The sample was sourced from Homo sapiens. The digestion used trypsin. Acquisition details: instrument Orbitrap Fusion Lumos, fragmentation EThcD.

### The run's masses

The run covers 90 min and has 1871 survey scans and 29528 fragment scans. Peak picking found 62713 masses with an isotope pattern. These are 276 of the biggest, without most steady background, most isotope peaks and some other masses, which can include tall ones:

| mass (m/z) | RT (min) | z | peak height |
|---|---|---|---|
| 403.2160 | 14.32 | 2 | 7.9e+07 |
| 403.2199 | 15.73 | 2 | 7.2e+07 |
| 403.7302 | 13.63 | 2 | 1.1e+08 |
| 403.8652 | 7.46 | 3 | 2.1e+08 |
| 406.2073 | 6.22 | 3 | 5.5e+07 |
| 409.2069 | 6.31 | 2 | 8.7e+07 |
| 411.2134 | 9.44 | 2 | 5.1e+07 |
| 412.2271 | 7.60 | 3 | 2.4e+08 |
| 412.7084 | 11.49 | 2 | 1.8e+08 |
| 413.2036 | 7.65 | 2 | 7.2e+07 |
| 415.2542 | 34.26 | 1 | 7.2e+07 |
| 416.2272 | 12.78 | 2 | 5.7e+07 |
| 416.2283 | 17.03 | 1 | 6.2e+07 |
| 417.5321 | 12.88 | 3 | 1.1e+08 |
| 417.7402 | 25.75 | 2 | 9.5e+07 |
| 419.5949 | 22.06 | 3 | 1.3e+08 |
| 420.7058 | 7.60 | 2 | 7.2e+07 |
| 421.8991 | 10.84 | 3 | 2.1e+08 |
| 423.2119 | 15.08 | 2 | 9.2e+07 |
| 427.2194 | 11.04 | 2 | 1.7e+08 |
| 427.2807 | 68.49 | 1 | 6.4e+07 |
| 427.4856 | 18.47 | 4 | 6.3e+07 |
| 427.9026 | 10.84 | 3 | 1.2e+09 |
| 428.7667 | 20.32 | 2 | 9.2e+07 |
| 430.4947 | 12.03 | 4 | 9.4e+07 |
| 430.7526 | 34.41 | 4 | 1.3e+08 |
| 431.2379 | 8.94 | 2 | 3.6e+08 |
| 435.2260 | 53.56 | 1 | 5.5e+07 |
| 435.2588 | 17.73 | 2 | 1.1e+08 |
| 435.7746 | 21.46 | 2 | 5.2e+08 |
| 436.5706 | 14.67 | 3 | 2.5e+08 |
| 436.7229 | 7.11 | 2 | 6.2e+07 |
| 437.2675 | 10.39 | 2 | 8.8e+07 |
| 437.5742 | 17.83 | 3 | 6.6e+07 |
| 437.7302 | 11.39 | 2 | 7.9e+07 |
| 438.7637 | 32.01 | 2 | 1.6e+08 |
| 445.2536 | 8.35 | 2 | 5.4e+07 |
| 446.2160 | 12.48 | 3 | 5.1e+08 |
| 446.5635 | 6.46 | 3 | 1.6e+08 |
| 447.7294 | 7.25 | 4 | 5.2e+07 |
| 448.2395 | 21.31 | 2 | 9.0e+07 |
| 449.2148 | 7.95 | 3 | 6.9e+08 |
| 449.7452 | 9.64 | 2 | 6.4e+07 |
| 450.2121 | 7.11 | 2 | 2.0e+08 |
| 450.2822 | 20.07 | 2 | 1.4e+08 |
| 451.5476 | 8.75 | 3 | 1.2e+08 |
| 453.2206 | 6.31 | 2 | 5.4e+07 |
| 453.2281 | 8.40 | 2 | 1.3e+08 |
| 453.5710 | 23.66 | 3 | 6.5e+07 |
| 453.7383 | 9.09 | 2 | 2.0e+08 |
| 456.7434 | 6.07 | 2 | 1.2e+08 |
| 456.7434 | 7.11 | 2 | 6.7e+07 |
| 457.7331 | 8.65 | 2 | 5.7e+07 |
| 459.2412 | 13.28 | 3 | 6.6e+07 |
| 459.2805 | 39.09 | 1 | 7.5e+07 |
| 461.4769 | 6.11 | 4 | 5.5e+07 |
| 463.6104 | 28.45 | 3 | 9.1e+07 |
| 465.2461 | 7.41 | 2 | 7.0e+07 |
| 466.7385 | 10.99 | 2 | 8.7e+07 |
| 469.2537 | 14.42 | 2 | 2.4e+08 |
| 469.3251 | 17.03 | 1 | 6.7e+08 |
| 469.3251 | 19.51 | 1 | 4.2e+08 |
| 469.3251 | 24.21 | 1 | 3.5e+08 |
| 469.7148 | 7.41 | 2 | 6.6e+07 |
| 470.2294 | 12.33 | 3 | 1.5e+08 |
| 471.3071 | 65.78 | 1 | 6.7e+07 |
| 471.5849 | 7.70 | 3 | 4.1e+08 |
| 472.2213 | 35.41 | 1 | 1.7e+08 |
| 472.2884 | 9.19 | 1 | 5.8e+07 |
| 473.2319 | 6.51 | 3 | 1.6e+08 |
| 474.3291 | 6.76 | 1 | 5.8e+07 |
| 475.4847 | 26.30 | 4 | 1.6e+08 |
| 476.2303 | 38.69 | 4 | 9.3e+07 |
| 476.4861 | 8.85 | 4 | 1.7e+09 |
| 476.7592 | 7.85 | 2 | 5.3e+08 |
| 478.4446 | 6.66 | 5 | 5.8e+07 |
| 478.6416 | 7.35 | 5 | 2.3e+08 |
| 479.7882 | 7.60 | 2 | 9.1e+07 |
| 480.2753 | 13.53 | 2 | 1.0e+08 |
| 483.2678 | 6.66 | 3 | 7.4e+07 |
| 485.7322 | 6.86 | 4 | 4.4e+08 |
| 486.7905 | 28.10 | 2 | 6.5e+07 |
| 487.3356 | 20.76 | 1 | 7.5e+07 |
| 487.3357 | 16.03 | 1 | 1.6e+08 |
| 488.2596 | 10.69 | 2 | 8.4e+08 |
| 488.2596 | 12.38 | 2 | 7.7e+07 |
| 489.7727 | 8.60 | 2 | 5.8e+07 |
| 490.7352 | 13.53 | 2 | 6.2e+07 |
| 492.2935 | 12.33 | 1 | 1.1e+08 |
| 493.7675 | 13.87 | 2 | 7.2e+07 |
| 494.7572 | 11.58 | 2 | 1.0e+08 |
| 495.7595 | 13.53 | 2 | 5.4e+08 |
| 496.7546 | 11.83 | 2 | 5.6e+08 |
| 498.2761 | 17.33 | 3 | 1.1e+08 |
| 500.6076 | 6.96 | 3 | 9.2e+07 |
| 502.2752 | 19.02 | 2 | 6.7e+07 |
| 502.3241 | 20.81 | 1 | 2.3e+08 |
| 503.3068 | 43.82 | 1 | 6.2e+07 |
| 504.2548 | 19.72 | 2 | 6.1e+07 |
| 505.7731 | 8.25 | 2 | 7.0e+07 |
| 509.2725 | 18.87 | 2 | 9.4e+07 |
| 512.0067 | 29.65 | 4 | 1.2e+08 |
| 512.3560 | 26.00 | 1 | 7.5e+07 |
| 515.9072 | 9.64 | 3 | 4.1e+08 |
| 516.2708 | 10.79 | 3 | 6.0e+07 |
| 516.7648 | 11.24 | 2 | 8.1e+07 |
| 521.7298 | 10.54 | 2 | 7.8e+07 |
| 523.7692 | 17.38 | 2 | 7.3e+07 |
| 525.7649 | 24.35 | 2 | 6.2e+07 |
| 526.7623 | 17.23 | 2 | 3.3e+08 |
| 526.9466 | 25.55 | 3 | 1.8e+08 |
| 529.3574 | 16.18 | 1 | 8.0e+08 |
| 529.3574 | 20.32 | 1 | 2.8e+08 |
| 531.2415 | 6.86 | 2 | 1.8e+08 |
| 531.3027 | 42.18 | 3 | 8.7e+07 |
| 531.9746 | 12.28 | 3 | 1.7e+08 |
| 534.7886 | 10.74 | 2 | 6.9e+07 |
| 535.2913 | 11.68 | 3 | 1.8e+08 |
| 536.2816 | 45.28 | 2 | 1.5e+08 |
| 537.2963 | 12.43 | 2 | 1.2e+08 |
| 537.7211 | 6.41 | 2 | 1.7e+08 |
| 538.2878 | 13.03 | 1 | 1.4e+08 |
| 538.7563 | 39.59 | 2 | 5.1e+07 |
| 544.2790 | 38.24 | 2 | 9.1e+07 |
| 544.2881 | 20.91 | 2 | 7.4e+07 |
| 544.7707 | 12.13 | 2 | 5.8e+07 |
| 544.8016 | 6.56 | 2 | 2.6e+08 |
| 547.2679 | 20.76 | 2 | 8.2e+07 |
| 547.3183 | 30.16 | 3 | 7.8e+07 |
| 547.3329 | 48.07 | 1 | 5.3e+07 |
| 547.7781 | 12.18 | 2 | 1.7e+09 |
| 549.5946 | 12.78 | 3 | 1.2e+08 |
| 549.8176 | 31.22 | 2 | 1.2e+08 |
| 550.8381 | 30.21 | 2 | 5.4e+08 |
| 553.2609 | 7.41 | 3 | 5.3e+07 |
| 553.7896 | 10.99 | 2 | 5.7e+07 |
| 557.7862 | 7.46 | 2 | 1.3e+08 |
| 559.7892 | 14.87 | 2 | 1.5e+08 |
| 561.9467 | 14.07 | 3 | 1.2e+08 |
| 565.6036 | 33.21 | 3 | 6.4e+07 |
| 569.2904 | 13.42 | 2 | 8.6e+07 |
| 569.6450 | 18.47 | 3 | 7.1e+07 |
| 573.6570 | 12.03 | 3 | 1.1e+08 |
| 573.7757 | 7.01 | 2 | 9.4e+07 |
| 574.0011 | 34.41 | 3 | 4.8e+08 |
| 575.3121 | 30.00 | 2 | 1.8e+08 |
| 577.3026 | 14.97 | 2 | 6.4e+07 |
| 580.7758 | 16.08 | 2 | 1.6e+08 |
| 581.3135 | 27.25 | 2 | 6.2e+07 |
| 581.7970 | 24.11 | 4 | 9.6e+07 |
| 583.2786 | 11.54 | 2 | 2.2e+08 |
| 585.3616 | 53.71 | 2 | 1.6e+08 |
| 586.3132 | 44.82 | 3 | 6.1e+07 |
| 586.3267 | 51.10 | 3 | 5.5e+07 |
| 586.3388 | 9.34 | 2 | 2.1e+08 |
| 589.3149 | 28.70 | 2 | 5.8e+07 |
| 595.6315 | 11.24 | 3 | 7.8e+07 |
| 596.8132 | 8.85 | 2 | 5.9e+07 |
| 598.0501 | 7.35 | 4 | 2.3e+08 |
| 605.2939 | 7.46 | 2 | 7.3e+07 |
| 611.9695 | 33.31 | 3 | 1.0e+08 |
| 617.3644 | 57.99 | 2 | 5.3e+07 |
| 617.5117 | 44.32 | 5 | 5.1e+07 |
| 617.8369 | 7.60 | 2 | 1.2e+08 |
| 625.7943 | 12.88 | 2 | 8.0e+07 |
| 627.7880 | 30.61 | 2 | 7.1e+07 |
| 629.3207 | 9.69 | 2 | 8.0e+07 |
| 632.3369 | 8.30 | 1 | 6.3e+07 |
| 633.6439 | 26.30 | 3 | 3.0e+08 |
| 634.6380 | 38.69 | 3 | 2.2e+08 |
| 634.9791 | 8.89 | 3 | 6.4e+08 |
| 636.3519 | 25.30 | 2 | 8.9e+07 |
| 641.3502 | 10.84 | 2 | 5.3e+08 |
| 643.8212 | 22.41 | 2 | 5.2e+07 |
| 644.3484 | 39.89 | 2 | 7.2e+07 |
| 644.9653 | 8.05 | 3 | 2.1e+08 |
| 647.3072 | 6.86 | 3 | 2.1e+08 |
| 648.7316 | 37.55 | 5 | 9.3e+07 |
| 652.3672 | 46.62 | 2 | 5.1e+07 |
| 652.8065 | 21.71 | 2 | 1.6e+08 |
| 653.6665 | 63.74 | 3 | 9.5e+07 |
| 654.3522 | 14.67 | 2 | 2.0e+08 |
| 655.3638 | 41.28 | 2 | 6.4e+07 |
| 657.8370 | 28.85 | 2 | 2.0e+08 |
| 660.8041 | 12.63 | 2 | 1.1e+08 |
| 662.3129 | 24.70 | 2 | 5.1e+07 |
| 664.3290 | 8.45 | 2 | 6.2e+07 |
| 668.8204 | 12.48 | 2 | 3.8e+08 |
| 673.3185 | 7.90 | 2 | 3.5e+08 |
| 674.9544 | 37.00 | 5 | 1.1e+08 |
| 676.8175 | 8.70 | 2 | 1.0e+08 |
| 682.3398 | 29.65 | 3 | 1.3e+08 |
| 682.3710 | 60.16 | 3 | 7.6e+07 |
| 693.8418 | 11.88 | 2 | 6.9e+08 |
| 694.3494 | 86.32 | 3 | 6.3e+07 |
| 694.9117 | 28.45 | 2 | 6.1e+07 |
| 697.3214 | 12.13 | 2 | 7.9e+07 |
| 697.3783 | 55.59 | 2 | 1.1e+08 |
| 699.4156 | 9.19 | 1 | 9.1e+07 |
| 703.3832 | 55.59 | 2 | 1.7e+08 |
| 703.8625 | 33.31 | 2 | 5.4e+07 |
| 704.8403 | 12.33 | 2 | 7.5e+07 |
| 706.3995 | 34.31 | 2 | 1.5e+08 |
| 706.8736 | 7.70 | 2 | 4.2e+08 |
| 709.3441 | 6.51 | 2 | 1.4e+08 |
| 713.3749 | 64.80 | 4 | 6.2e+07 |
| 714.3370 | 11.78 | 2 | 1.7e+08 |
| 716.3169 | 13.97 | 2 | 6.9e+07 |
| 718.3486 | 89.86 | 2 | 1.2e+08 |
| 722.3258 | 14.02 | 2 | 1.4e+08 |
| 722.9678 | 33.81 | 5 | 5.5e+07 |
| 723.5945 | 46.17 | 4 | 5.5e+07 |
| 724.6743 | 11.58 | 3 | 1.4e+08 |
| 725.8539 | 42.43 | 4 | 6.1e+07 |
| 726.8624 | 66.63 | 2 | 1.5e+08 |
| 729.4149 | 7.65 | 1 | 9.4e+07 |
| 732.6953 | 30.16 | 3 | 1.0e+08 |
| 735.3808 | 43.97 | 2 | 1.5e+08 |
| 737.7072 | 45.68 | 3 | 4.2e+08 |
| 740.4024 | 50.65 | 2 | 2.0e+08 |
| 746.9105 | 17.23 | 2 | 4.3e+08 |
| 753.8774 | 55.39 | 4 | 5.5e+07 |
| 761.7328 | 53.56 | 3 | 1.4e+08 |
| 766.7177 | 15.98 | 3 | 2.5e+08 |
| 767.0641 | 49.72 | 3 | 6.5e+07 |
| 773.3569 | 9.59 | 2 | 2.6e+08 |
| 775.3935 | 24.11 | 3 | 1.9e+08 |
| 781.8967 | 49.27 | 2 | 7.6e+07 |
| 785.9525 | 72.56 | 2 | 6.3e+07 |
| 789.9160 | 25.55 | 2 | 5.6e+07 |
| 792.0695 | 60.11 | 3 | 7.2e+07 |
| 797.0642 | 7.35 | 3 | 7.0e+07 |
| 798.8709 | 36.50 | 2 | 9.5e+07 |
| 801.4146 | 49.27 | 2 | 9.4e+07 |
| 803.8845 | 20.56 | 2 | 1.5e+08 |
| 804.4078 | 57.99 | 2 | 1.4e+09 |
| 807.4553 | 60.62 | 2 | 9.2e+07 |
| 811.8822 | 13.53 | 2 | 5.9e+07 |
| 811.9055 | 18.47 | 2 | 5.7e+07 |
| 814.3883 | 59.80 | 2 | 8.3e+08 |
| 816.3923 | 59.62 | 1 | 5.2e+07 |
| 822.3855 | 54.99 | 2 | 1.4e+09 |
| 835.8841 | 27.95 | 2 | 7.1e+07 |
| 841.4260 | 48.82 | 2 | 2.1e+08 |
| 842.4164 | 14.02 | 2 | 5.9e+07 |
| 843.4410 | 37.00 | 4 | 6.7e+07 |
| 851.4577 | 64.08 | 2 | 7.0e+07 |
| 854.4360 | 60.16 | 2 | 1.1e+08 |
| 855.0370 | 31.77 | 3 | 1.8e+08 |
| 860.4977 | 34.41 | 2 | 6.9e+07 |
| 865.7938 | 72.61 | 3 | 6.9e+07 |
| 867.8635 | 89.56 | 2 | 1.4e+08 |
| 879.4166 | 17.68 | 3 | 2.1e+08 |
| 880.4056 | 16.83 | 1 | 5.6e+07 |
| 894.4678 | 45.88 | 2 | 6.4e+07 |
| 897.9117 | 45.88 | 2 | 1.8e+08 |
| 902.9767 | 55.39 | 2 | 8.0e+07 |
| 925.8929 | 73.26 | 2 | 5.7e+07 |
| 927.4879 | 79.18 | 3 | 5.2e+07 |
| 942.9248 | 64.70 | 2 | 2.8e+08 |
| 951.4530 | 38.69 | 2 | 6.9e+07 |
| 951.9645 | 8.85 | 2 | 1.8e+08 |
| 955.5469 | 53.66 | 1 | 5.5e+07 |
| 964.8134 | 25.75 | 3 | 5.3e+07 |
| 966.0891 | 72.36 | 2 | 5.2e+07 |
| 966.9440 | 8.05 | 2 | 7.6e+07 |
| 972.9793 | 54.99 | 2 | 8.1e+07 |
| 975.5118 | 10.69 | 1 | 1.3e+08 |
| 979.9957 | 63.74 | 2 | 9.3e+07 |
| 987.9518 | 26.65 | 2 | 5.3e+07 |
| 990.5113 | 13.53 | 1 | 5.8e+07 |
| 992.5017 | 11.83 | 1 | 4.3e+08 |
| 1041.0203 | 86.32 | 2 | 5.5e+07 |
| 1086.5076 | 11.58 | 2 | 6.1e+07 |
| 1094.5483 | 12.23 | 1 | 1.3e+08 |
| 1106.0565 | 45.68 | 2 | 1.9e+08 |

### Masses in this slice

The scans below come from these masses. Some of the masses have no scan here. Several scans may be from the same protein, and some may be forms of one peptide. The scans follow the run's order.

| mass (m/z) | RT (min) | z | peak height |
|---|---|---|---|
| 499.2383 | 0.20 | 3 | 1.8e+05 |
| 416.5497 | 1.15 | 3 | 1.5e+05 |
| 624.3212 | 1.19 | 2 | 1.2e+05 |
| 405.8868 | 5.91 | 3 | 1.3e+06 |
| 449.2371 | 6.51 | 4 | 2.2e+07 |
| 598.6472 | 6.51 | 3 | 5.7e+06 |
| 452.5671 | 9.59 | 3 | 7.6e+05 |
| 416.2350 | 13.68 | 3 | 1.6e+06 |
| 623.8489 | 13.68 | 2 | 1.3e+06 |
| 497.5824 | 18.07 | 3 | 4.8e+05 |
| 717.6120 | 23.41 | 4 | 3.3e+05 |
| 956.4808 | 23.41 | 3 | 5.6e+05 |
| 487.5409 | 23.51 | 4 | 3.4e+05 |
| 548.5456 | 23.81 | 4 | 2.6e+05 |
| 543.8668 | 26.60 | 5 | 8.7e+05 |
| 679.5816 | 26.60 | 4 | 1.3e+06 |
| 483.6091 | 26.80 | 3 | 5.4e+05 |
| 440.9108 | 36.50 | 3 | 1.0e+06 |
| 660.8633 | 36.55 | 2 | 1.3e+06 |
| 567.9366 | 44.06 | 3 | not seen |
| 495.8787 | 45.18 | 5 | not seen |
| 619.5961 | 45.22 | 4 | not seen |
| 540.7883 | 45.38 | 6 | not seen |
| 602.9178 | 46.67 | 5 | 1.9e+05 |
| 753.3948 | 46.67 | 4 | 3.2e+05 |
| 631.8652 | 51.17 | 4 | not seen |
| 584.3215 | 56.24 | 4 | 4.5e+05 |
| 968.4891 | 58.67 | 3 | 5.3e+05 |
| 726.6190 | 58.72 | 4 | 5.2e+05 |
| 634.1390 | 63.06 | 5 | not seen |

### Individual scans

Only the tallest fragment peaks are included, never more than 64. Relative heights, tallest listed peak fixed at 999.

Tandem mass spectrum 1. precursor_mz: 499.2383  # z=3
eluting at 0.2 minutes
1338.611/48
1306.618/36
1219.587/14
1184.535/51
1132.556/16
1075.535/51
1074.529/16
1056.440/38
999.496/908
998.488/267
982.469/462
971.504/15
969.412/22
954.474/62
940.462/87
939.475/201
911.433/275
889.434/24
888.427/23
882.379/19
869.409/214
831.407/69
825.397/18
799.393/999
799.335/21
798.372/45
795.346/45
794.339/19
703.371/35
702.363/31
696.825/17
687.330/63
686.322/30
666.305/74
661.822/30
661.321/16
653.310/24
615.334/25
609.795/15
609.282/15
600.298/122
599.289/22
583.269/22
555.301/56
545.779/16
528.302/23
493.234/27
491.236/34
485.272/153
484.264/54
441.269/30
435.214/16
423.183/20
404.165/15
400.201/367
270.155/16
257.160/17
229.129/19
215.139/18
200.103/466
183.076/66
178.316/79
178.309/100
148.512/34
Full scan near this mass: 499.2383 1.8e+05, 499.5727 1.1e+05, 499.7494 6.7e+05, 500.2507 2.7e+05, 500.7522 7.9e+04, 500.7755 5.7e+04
Sequence: SSSSGSVGESSSKGPR (90%)
Marked peaks: 257.160 z2+H, 423.183 c5, 441.269 z4, 493.234 p-H2O^3, 528.302 z5, 545.779 y11^2, 609.282 c7, 609.795 z13^2, 615.334 z6, 653.310 z14^2, 661.321 y14^2, 666.305 c8, 696.825 z15^2, 702.363 z7, 703.371 z7+H, 794.339 c9-H, 795.346 c9, 831.407 z8, 882.379 c10, 888.427 z9, 889.434 z9+H, 969.412 c11, 1056.440 c12, 1074.529 z11, 1075.535 z11+H, 1132.556 z12+H, 1184.535 c13, 1219.587 z13+H, 1306.618 z14+H, 1338.611 c15

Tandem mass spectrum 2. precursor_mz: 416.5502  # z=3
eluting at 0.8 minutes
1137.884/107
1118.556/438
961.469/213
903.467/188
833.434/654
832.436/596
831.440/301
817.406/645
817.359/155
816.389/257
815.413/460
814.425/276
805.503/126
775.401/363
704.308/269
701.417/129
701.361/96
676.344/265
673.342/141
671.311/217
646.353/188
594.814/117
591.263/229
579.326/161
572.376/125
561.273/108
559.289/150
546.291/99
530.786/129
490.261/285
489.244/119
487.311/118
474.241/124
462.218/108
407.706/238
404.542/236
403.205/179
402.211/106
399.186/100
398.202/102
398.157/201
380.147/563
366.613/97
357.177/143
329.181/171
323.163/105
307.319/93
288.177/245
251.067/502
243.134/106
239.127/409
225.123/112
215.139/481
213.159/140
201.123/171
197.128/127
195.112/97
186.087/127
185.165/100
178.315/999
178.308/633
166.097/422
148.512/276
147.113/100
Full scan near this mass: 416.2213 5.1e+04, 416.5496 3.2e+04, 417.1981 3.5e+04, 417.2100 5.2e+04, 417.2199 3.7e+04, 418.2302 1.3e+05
Sequence: NRDASTLQSQK (99%)
Marked peaks: 147.113 y1, 288.177 c2, 403.205 c3, 474.241 c4, 489.244 y9^2, 490.261 y4, 559.289 z10^2, 561.273 c5, 775.401 c7, 903.467 c8, 961.469 z9, 1118.556 c10

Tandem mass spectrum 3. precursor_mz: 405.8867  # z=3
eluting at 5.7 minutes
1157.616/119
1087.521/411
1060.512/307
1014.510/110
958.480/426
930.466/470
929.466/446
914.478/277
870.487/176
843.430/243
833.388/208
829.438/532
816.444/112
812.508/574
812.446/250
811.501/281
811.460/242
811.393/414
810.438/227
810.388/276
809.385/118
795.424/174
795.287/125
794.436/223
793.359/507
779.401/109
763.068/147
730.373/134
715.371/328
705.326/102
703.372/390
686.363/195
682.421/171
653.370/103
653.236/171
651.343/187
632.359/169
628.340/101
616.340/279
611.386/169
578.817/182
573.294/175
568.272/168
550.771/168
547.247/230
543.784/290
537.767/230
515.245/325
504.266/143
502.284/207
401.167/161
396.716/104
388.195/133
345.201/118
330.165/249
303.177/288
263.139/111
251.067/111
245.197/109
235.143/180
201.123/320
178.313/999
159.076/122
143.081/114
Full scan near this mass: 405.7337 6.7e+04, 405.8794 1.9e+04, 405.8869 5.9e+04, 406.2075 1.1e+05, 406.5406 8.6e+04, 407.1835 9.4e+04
Sequence: REDPISAGSRK (95%)
Marked peaks: 303.177 c2, 502.284 z5, 543.784 c10^2, 628.340 c5, 715.371 c6, 843.430 c8, 914.478 z9, 930.466 c9

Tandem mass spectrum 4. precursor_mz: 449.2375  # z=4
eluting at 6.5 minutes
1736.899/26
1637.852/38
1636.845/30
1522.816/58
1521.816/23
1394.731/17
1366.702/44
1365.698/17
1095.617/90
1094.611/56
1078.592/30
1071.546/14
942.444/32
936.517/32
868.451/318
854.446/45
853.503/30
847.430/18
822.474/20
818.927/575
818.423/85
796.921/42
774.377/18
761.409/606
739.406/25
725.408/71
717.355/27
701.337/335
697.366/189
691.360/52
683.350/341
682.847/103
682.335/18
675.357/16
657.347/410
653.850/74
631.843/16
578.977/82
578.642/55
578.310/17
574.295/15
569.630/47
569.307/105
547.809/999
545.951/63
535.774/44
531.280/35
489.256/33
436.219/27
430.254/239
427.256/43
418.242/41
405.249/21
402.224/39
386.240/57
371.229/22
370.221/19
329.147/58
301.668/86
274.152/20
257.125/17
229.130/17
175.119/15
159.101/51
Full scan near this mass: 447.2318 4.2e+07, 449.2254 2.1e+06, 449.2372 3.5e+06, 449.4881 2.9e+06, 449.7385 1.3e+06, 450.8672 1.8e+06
Sequence: AANRTPPKSPGDPSKDR (99%)
Marked peaks: 159.101 z1, 175.119 y1, 229.130 a3, 257.125 b3, 274.152 c3, 301.668 y5^2, 402.224 z3, 418.242 y3, 427.256 c8^2, 430.254 c4, 436.219 y8^2, 489.256 z4, 535.774 z10^2, 545.951 z15^3, 547.809 c11^2, 569.630 z16^3, 653.850 c13^2, 682.847 y13-NH3^2, 683.350 z13^2, 691.360 y13^2, 697.366 c14^2, 701.337 z6, 717.355 y6, 725.408 c7, 761.409 c15^2, 774.377 y7, 818.423 z15^2, 818.927 c16^2, 853.503 c8, 942.444 z9, 1071.546 z10+H, 1094.611 c11, 1365.698 z13, 1366.702 z13+H, 1521.816 c15, 1636.845 c16, 1637.852 c16 M+1

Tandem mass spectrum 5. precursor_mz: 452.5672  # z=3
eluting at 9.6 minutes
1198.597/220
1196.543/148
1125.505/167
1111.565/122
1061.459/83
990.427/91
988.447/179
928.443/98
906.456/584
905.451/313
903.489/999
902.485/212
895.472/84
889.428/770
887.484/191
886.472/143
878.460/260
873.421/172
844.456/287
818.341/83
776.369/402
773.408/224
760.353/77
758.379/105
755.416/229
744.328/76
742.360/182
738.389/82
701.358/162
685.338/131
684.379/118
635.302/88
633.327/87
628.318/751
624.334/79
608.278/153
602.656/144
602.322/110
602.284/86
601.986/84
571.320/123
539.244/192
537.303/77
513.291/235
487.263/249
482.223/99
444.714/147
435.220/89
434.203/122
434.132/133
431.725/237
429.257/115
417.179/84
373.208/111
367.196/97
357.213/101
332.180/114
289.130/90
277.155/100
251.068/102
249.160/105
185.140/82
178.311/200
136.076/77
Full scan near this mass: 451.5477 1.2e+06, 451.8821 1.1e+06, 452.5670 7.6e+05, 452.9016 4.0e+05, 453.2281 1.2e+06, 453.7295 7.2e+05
Sequence: TRGPAPSAMPQSR (99%)
Marked peaks: 429.257 c4, 435.220 b9^2, 487.263 y4, 602.284 z5, 684.379 c7, 738.389 b8, 755.416 c8, 760.353 z7, 776.369 y7, 873.421 y8, 928.443 z9, 1111.565 c11, 1198.597 c12

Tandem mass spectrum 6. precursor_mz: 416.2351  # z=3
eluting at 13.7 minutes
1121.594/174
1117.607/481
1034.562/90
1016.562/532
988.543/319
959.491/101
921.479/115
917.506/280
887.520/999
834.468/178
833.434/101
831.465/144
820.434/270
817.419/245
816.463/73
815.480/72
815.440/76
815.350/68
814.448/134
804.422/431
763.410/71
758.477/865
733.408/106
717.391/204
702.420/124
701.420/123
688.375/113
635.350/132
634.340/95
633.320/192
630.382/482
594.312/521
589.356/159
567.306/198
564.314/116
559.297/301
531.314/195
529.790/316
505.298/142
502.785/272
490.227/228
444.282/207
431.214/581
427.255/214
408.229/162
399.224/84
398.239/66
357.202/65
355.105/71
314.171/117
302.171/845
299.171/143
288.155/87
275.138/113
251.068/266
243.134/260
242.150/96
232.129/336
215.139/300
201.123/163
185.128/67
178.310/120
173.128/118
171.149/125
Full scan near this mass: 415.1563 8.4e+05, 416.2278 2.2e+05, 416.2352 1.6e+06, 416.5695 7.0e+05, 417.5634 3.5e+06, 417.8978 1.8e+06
Sequence: LEALSVKEETK (99%)
Marked peaks: 173.128 int. LS-CO, 185.128 int. AL, 201.123 int. LS, 215.139 a2, 243.134 b2, 314.171 b3, 427.255 b4, 444.282 c4, 490.227 z4, 502.785 y9^2, 531.314 c5, 567.306 y10^2, 630.382 c6, 634.340 y5, 717.391 z6, 733.408 y6, 758.477 c7, 804.422 z7, 820.434 y7, 887.520 c8, 917.506 z8, 988.543 z9, 1016.562 c9, 1117.607 c10

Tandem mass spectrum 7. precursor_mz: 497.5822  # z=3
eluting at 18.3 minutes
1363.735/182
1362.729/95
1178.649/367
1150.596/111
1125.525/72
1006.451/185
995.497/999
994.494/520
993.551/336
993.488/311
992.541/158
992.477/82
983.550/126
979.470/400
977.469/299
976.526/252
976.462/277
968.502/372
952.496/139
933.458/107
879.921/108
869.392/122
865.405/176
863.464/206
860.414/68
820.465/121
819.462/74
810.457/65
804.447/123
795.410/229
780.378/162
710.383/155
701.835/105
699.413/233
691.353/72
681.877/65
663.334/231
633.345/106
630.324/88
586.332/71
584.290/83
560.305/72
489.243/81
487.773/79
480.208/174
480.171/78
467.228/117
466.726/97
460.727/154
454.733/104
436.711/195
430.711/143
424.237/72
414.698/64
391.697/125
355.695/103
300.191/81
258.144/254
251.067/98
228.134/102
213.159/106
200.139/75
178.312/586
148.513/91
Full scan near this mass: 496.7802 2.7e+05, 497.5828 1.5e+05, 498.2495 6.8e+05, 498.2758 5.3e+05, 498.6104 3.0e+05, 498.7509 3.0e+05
Sequence: KMFDLETNEHVK (65%)
Marked peaks: 424.237 c3, 780.378 c6-H, 865.405 b7, 979.470 b8, 1125.525 c9

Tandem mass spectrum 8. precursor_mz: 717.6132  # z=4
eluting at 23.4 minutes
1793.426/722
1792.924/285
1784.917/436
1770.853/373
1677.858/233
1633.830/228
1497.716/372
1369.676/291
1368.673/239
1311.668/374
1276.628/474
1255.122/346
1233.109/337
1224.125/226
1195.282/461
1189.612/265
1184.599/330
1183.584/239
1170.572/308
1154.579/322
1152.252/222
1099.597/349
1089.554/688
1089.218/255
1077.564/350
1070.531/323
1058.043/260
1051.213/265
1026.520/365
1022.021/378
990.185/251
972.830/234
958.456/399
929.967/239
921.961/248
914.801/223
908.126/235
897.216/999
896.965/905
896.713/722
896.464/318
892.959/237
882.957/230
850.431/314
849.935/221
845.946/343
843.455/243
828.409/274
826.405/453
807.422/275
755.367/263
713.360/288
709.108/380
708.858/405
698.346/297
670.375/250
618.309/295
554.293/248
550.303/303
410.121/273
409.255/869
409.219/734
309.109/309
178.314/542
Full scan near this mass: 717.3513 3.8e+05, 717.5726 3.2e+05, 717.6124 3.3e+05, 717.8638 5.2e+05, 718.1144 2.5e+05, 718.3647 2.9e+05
Sequence: ETLEAHGASISGTPEATTSGKPEPVSSVK (99%)
Marked peaks: 698.346 c6, 713.360 p-NH3^4, 755.367 c7, 807.422 y16^2, 826.405 c8, 849.935 z17^2, 850.431 z17^2 M+1, 908.126 z28^3, 921.961 z19^2, 929.967 y19^2, 1026.520 c10, 1070.531 c22^2, 1099.597 z11+H, 1154.579 z24^2, 1170.572 c12, 1183.584 c24^2, 1233.109 c25^2, 1276.628 c26^2, 1368.673 c14, 1369.676 c14 M+1, 1497.716 c15, 1770.853 c18

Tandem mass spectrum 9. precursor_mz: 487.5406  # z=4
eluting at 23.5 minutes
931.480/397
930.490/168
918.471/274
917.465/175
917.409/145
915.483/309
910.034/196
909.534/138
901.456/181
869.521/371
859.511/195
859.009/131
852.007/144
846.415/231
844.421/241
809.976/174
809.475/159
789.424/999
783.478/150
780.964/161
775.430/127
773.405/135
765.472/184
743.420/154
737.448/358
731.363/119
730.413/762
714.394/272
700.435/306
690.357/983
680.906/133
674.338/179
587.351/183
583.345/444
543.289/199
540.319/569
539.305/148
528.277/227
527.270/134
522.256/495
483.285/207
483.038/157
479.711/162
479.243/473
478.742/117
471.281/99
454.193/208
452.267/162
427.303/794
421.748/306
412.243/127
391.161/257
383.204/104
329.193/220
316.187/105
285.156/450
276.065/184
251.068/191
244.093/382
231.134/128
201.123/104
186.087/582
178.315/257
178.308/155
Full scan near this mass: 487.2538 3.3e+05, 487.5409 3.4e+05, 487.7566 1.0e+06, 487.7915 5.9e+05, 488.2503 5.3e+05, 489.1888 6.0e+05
Sequence: EVHRLIEGKAPIISGVTK (99%)
Marked peaks: 201.123 a2, 231.134 y2-NH3, 383.204 c3, 483.038 p-H2O^4, 483.285 p-NH3^4, 539.305 c4, 540.319 c9^2, 680.906 c12^2, 737.448 c13^2, 765.472 c6, 780.964 c14^2, 783.478 z15^2, 809.475 c15^2, 809.976 c15^2 M+1, 852.007 z16^2, 859.009 c16^2, 859.511 c16^2 M+1, 869.521 z9
Likely co-fragmented peptide: GQVFDVGPR (2+), giving 186.087 b2, 285.156 b3, 329.193 y3, 543.289 y5, 690.357 y6, 789.424 y7

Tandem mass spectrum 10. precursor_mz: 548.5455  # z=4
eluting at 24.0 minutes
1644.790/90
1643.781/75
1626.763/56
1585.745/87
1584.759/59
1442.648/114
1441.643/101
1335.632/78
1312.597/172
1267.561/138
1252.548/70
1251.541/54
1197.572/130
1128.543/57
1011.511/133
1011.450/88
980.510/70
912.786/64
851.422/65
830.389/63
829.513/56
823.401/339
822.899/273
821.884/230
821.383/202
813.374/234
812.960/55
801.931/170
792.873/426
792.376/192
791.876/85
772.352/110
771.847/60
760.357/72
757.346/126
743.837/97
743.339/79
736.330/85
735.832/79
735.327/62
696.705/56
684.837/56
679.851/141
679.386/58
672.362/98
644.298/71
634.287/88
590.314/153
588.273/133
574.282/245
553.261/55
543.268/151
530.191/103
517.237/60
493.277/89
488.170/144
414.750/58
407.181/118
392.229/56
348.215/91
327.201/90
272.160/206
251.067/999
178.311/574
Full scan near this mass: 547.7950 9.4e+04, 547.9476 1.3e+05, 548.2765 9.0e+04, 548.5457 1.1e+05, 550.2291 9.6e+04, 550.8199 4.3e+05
Sequence: SKELDNFC(cam)NPIIYKPKPK (90%)
Marked peaks: 590.314 c5, 679.386 y11^2, 696.705 z17^3, 801.931 z13^2, 851.422 c7, 980.510 z16^2, 1011.450 c8, 1335.632 c11

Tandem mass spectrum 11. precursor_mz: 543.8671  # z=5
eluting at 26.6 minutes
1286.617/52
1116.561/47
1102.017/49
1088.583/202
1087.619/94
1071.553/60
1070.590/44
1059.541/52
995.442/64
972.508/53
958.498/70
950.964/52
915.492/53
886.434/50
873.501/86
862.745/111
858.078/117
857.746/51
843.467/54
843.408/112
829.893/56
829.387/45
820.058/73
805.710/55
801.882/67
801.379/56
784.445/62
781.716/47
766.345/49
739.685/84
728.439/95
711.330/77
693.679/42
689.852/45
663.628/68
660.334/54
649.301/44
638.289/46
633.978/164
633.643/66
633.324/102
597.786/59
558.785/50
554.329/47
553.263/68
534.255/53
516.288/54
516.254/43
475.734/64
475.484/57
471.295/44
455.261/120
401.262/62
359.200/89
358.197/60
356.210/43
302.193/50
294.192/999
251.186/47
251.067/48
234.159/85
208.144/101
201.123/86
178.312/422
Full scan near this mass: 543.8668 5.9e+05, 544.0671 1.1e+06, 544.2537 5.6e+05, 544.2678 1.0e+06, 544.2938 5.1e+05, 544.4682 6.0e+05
Sequence: AGRVDLVDESGYVSGYKHAGTYDQK (99%)
Marked peaks: 302.193 c3, 356.210 b7^2, 401.262 c4, 516.254 z9^2, 516.288 c5, 534.255 z14^3, 553.263 y4, 558.785 c11^2, 597.786 z10^2, 638.289 z5, 663.628 z18^3, 689.852 c13^2, 693.679 c20^3, 711.330 y6, 728.439 c7, 739.685 y20^3, 766.345 z7, 781.716 c22^3, 805.710 z22^3, 820.058 c23^3, 829.387 z15^2, 829.893 z15^2 M+1, 843.408 c16^2, 843.467 c8, 857.746 z23^3, 858.078 z23^3 M+1, 862.745 c24^3, 972.508 c9, 1059.541 c10, 1116.561 c11

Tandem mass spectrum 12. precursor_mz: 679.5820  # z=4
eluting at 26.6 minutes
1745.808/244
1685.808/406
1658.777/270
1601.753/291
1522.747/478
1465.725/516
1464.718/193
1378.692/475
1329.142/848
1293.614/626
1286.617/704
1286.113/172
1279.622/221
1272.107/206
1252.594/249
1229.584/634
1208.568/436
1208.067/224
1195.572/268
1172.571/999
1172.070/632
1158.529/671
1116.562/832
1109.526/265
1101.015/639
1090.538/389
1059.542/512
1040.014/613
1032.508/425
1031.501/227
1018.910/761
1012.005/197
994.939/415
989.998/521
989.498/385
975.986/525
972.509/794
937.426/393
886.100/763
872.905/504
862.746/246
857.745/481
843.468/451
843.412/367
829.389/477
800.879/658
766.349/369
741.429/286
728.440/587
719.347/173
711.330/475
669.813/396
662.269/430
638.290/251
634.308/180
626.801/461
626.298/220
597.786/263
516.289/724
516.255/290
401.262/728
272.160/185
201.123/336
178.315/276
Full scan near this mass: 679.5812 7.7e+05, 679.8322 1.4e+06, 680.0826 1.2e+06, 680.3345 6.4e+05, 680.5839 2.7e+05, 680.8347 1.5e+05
Same neutral mass as scan 11, at another charge and at about the same time. The peaks in common include that scan's c24^3, y6, z5, z7, z9^2, z10^2, z15^2 and z23^3.
Sequence: AGRVDLVDESGYVSGYKHAGTYDQK (99%)
Marked peaks: 401.262 c4, 516.255 z9^2, 516.289 c5, 597.786 z10^2, 626.298 z11^2, 634.308 y11^2, 638.290 z5, 669.813 z12^2, 711.330 y6, 719.347 z13^2, 728.440 c7, 766.349 z7, 800.879 z14^2, 829.389 z15^2, 843.412 c16^2, 843.468 c8, 857.745 z23^3, 862.746 c24^3, 872.905 z16^2, 937.426 z17^2, 972.509 c9, 975.986 c18^2, 994.939 z18^2, 1031.501 z9, 1032.508 z9+H, 1040.014 c20^2, 1059.542 c10, 1090.538 c21^2, 1101.015 z20^2, 1116.562 c11, 1158.529 z21^2, 1172.070 c22^2, 1172.571 c22^2 M+1, 1195.572 z10+H, 1208.067 z22^2, 1208.568 z22^2 M+1, 1229.584 c23^2, 1252.594 z11+H, 1279.622 c12, 1286.113 z23^2, 1293.614 c24^2, 1378.692 c13, 1464.718 c14-H, 1465.725 c14, 1522.747 c15, 1601.753 z14+H, 1658.777 z15+H, 1685.808 c16, 1745.808 z16+H

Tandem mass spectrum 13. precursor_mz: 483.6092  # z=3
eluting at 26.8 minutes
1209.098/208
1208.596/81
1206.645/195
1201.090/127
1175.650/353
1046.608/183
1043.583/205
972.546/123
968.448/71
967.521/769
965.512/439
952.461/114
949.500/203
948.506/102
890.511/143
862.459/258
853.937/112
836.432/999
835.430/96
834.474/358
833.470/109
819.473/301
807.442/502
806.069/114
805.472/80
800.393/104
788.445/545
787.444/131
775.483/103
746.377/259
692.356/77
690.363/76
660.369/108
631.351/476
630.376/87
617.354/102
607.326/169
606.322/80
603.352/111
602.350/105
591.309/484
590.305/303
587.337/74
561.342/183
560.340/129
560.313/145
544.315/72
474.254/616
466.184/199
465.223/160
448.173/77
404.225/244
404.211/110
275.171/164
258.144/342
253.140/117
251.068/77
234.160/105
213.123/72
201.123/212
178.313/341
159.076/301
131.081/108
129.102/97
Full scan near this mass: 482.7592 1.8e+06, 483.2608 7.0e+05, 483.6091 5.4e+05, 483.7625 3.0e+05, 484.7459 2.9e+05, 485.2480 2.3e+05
Sequence: KEERADLIAYLK (99%)
Marked peaks: 129.102 y1-H2O, 258.144 b2, 275.171 c2, 404.211 c3, 560.313 c4, 587.337 y10-H2O^2, 631.351 c5, 660.369 c11^2, 746.377 c6, 819.473 z7, 890.511 z8, 972.546 c8, 1043.583 c9, 1046.608 z9, 1175.650 z10, 1206.645 c10

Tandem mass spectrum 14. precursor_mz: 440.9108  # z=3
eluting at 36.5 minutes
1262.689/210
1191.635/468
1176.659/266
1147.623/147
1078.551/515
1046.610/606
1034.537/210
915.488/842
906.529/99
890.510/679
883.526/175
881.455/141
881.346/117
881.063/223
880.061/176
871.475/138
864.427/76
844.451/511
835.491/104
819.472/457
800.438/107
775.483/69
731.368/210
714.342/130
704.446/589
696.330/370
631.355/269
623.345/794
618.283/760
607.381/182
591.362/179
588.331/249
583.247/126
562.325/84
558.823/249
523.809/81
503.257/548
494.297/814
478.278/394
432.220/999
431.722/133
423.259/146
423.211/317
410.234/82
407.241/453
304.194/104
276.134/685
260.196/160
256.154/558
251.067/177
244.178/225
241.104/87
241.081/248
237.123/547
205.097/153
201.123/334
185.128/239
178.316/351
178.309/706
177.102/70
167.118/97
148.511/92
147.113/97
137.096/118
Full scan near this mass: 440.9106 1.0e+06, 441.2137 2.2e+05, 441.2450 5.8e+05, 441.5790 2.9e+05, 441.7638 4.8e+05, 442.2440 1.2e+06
Against scan 13, this peptide measures about 128.10 Da lighter. Recurring here: that scan's z7, z8 and z9. Shifted by that mass: scan 13's c4 to 432.220 (c3 here), c5 to 503.257 (c4 here), c6 to 618.283 (c5 here), c8 to 844.451 (c7 here), c9 to 915.488 (c8 here).
Sequence: EERADLIAYLK (99%)
Marked peaks: 147.113 y1, 185.128 int. IA, 241.081 b2-H2O, 244.178 z2, 260.196 y2, 304.194 y5^2, 407.241 z3, 423.259 y3, 432.220 c3, 478.278 z4, 494.297 y4, 503.257 c4, 523.809 z9^2, 583.247 b5-H2O, 588.331 z10^2, 591.362 z5, 607.381 y5, 618.283 c5, 696.330 b6-H2O, 704.446 z6, 714.342 b6, 731.368 c6, 819.472 z7, 835.491 y7, 844.451 c7, 890.510 z8, 906.529 y8, 915.488 c8, 1046.610 z9, 1078.551 c9, 1176.659 z10+H, 1191.635 c10

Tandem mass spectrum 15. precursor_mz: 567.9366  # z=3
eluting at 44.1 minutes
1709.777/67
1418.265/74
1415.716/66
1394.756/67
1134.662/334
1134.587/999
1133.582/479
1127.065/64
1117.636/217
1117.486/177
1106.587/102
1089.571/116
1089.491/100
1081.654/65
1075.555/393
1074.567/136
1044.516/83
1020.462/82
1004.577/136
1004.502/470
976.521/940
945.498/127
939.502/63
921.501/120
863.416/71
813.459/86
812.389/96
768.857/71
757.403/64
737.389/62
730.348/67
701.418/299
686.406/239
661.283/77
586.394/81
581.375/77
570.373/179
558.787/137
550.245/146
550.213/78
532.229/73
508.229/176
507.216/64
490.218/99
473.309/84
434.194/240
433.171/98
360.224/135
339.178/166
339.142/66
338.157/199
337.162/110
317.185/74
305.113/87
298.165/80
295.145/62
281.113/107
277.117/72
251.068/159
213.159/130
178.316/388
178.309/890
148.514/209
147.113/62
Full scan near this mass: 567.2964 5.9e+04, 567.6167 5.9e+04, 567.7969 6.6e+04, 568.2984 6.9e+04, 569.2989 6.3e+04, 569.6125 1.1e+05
Sequence: not identified

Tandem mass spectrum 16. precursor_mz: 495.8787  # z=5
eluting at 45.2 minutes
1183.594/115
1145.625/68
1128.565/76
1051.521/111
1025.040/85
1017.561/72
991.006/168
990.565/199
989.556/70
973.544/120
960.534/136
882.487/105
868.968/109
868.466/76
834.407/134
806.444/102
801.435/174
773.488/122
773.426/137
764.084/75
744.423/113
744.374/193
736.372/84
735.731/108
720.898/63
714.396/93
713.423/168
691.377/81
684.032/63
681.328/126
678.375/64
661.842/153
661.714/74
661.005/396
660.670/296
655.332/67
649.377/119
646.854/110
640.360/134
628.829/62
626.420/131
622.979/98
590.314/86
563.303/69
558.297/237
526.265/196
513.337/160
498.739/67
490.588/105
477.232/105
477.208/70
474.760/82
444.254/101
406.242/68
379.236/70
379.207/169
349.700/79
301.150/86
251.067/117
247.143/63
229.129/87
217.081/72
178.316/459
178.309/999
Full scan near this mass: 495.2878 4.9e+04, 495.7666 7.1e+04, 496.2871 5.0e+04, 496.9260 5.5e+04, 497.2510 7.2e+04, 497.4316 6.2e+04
Sequence: IGGAQNRSYSKLLC(cam)GLLAERLR (99%)
Marked peaks: 379.236 y6^2, 444.254 c5, 526.265 c10^2, 558.297 c6, 590.314 c11^2, 640.360 z16^3, 646.854 c12^2, 649.377 z11^2, 678.375 z17^3, 713.423 z12^2, 714.396 c7, 735.731 c20^3, 773.426 c21^3, 801.435 c8, 868.466 c16^2, 868.968 c16^2 M+1, 1025.040 c19^2, 1051.521 c10

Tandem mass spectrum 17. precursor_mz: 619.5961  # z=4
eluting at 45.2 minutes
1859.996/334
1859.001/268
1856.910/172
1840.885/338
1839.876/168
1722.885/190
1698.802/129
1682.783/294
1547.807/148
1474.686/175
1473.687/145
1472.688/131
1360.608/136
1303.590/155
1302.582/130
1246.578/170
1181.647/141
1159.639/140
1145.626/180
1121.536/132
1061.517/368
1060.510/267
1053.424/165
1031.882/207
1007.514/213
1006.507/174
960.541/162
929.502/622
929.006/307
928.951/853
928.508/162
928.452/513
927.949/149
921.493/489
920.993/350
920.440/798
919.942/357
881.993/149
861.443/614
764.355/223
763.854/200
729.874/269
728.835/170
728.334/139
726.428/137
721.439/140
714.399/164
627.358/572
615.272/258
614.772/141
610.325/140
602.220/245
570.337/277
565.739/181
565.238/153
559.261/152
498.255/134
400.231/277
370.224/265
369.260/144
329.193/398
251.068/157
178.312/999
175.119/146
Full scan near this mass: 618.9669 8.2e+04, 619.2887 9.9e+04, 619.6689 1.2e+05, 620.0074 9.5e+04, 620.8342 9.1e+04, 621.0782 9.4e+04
Sequence: IGGAQNRSYSKLLC(cam)GLLAERLR (60%)
Marked peaks: 175.119 y1, 627.358 y5-NH3, 714.399 c7, 721.439 y12^2, 881.993 z15^2, 960.541 c18^2, 1159.639 c21^2, 1181.647 y21^2

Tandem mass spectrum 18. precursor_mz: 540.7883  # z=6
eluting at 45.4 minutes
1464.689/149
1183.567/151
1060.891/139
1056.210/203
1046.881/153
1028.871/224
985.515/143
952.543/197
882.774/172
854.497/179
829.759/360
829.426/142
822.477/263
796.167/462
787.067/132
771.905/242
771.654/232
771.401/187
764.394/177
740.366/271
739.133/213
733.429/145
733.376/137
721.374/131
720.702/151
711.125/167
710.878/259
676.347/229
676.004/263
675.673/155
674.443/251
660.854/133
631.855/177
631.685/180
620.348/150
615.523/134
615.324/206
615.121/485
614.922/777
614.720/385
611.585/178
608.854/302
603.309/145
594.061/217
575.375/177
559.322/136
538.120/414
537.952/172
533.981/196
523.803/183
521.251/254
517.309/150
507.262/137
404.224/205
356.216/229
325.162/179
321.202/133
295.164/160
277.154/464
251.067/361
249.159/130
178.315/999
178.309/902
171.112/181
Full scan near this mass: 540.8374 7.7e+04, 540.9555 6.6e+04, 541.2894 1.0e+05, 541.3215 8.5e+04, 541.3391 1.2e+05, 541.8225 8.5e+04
Sequence: AVTEQGHELSNEERNLLSVAYKNVVGARR (90%)
Marked peaks: 171.112 b2, 321.202 z6^2, 523.803 z9^2, 537.952 p-NH3^6, 538.120 p-NH3^6 M+1, 559.322 z10^2, 603.309 c6, 608.854 z11^2, 675.673 c18^3, 676.004 c18^3 M+1, 740.366 c7, 822.477 z15^2, 829.426 c22^3, 829.759 c22^3 M+1, 1183.567 c11

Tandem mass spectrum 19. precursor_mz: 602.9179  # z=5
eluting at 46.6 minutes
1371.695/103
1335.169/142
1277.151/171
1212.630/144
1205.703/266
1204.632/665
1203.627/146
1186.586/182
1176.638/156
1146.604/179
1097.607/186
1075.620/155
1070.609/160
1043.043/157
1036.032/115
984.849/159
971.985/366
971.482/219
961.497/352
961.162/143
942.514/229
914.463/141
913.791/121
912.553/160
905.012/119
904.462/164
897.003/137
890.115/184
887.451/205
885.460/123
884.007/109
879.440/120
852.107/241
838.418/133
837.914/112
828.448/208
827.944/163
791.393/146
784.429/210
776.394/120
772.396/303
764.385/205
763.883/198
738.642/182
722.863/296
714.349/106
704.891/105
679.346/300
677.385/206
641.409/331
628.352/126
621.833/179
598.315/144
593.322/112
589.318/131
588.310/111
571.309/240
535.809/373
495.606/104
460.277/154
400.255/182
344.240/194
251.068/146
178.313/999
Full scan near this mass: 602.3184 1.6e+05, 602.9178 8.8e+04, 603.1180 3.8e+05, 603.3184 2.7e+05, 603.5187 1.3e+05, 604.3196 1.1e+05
Sequence: RVATPVDWKDGDSVMVLPTIPEEEAKK (99%)
Marked peaks: 344.240 c3, 460.277 z4+H, 495.606 y13^3, 535.809 c9^2, 571.309 y10^2, 588.310 z5, 589.318 z5+H, 593.322 c10^2, 621.833 c11^2, 641.409 c6, 677.385 y12^2, 679.346 c12^2, 714.349 b13^2, 722.863 c13^2, 763.883 b14^2, 764.385 b14^2 M+1, 772.396 c14^2, 784.429 z14^2, 827.944 z15^2, 828.448 z15^2 M+1, 837.914 c15^2, 838.418 c15^2 M+1, 885.460 z16^2, 887.451 c16^2, 890.115 z24^3, 913.791 z25^3, 942.514 c8, 961.162 c26^3, 961.497 c26^3 M+1, 971.482 z18^2, 971.985 z18^2 M+1, 1043.043 c19^2, 1070.609 c9, 1212.630 c22^2, 1277.151 c23^2

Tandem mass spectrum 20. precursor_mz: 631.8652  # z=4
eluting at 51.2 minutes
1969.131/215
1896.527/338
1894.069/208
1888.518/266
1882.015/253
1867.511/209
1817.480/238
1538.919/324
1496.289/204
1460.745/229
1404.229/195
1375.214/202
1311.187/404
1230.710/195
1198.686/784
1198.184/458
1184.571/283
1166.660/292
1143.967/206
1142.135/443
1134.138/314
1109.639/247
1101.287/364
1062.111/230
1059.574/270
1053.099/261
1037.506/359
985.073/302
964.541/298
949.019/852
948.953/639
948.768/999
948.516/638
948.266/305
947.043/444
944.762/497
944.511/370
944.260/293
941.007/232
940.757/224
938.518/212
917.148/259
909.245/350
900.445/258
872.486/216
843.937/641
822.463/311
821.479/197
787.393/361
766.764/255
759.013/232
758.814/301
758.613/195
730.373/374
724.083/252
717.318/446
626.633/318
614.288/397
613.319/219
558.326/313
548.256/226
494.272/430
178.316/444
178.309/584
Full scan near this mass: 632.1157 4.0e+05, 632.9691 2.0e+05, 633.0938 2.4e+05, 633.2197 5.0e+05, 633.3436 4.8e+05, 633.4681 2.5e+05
Sequence: LLEPLVTQVTTLVNTSNKGPSGKK (90%)
Marked peaks: 494.272 z10^2, 558.326 z6+H, 766.764 y22^3, 985.073 c18^2, 1062.111 c20^2, 1134.138 c22^2, 1198.184 c23^2, 1198.686 c23^2 M+1, 1538.919 c14, 1969.131 c18

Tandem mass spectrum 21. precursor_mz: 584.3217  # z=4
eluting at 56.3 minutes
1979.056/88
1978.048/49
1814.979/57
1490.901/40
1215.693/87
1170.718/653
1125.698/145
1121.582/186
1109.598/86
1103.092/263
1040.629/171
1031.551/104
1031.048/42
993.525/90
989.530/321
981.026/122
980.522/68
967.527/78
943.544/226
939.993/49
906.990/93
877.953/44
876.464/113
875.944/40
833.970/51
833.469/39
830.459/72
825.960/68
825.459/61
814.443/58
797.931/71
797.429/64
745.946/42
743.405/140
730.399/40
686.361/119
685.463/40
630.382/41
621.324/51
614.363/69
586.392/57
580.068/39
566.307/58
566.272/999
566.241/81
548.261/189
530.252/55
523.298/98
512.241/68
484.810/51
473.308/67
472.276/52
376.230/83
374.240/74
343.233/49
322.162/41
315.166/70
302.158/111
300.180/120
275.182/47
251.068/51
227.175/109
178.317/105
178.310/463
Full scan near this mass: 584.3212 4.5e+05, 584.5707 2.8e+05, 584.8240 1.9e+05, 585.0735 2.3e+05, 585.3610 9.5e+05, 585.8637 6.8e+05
Sequence: TRTFYGLHQDFPSVVLVGLGK (99%)
Marked peaks: 275.182 c2, 343.233 y7^2, 374.240 y4, 376.230 c3, 473.308 y5, 484.810 y10^2, 523.298 c4, 580.068 p-NH3^4, 586.392 y6, 621.324 b16^3, 685.463 y7, 686.361 c5, 825.459 z16^2, 825.960 z16^2 M+1, 833.469 y16^2, 833.970 y16^2 M+1, 906.990 z17^2, 939.993 c16^2, 980.522 z18^2, 981.026 z18^2 M+1, 989.530 c17^2, 993.525 c8, 1031.048 z19^2, 1103.092 c20^2, 1121.582 c9, 1215.693 z12+H, 1978.048 c17, 1979.056 c17 M+1

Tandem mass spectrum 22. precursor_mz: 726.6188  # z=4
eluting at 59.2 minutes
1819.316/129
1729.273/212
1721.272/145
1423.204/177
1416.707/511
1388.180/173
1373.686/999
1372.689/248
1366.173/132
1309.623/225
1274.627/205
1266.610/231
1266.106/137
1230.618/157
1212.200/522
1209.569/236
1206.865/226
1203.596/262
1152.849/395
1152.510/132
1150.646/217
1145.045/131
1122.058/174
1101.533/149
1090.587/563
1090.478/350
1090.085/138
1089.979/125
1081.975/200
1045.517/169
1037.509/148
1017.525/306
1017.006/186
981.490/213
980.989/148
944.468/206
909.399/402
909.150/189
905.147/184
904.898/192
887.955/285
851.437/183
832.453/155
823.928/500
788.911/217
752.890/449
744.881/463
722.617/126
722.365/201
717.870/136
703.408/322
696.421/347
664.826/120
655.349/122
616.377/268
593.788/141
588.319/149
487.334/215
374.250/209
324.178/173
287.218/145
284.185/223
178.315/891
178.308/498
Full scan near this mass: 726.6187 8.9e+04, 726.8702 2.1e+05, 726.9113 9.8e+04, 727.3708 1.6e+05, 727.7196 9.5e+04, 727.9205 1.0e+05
Sequence: RLSLESEGAGEGAAASPELSALEEAFRR (99%)
Marked peaks: 287.218 c2, 374.250 c3, 487.334 c4, 588.319 z10^2, 593.788 b12^2, 616.377 c5, 664.826 b14^2, 703.408 c6, 722.365 p-NH3^4, 722.617 p-NH3^4 M+1, 744.881 z13^2, 752.890 y13^2, 823.928 y15^2, 832.453 c7, 851.437 z16^2, 887.955 y17^2, 944.468 z18^2, 980.989 y19^2, 981.490 y19^2 M+1, 1017.525 c10, 1101.533 z22^2, 1122.058 c23^2, 1145.045 z23^2, 1203.596 c12, 1209.569 z24^2, 1266.106 z25^2, 1266.610 z25^2 M+1, 1274.627 c13, 1309.623 z26^2, 1366.173 z27^2, 1373.686 c27^2, 1416.707 c15

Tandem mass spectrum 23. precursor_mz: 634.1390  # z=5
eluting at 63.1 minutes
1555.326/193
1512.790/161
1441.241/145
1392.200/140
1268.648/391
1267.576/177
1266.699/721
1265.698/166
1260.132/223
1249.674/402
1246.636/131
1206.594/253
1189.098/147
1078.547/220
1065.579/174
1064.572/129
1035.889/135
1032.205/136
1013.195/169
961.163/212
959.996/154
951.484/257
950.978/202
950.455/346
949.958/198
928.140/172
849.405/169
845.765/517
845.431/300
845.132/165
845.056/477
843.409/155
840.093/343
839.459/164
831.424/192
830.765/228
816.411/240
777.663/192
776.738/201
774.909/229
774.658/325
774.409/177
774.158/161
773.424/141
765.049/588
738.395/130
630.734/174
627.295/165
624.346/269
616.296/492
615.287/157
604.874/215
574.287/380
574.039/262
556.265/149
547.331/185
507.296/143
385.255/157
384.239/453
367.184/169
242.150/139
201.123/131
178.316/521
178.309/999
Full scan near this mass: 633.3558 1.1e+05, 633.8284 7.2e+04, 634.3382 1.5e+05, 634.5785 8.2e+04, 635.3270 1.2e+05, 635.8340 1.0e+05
Sequence: QQVQELLDELDEQKAQLEEQLKEVRK (90%)
Marked peaks: 385.255 y3-NH3, 507.296 z8^2, 630.734 p-NH3^5, 738.395 y18^3, 776.738 y19^3, 839.459 b7, 928.140 c23^3, 961.163 c24^3, 1013.195 c25^3, 1206.594 c20^2, 1441.241 c24^2

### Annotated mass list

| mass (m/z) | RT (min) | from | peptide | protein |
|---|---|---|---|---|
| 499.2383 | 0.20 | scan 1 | SSSSGSVGESSSKGPR | KRT10 (or a close relative), a contaminant |
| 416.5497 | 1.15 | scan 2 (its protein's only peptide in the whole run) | NRDASTLQSQK | HMGN4 (rests on one peptide) |
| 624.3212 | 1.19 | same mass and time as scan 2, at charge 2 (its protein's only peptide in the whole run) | NRDASTLQSQK | HMGN4 (rests on one peptide) |
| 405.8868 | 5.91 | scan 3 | REDPISAGSRK | GPRIN1 |
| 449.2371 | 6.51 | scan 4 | AANRTPPKSPGDPSKDR | TPPP |
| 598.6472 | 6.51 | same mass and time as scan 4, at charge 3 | AANRTPPKSPGDPSKDR | TPPP |
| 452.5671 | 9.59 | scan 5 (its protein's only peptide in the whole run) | TRGPAPSAMPQSR | SPTBN2 (rests on one peptide) |
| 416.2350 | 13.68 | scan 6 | LEALSVKEETK | RANBP1 |
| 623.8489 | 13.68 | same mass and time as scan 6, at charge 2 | LEALSVKEETK | RANBP1 |
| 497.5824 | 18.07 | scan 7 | KMFDLETNEHVK (uncertain) | DPP6, if the peptide is right |
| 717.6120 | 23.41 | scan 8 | ETLEAHGASISGTPEATTSGKPEPVSSVK | GPRIN1 |
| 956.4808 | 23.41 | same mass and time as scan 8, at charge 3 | ETLEAHGASISGTPEATTSGKPEPVSSVK | GPRIN1 |
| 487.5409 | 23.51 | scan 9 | EVHRLIEGKAPIISGVTK | TPPP |
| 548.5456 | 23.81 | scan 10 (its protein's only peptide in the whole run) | SKELDNFC(cam)NPIIYKPKPK | HSPA4L (rests on one peptide) |
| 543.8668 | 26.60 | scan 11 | AGRVDLVDESGYVSGYKHAGTYDQK | TPPP |
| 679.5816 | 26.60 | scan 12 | AGRVDLVDESGYVSGYKHAGTYDQK | TPPP |
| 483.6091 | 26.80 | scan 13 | KEERADLIAYLK | CYCS |
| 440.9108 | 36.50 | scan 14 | EERADLIAYLK | CYCS |
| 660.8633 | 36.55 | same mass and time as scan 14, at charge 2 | EERADLIAYLK | CYCS |
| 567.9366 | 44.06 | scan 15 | unassigned | - |
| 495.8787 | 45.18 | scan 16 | IGGAQNRSYSKLLC(cam)GLLAERLR | MIF |
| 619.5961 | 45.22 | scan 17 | IGGAQNRSYSKLLC(cam)GLLAERLR (uncertain) | MIF, if the peptide is right |
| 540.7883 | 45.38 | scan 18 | AVTEQGHELSNEERNLLSVAYKNVVGARR | YWHAB |
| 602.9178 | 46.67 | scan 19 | RVATPVDWKDGDSVMVLPTIPEEEAKK | PRDX6 |
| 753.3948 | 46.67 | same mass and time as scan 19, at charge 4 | RVATPVDWKDGDSVMVLPTIPEEEAKK | PRDX6 |
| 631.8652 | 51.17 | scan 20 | LLEPLVTQVTTLVNTSNKGPSGKK | CTNNA2 |
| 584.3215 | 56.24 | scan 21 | TRTFYGLHQDFPSVVLVGLGK | LAP3 |
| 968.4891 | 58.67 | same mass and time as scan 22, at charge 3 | RLSLESEGAGEGAAASPELSALEEAFRR | TPPP |
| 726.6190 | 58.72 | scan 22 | RLSLESEGAGEGAAASPELSALEEAFRR | TPPP |
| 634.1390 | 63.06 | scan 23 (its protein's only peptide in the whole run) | QQVQELLDELDEQKAQLEEQLKEVRK | EPS15 (rests on one peptide) |

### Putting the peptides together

- Scans 3 and 8: 2 peptides of G protein-regulated inducer of neurite outgrowth 1 (GPRIN1, Q7Z2K8). These scans cover residues 108-136 and 463-473 of its 1008 residues.
- Scans 4, 9, 11, 12 and 22: 4 peptides of Tubulin polymerization-promoting protein (TPPP, O94811). These scans cover residues 10-26, 30-57, 139-156 and 190-214 of its 219 residues.
- Scans 13 and 14: 2 peptides of Cytochrome c (CYCS, P99999). These scans cover residues 89-100 of its 105 residues.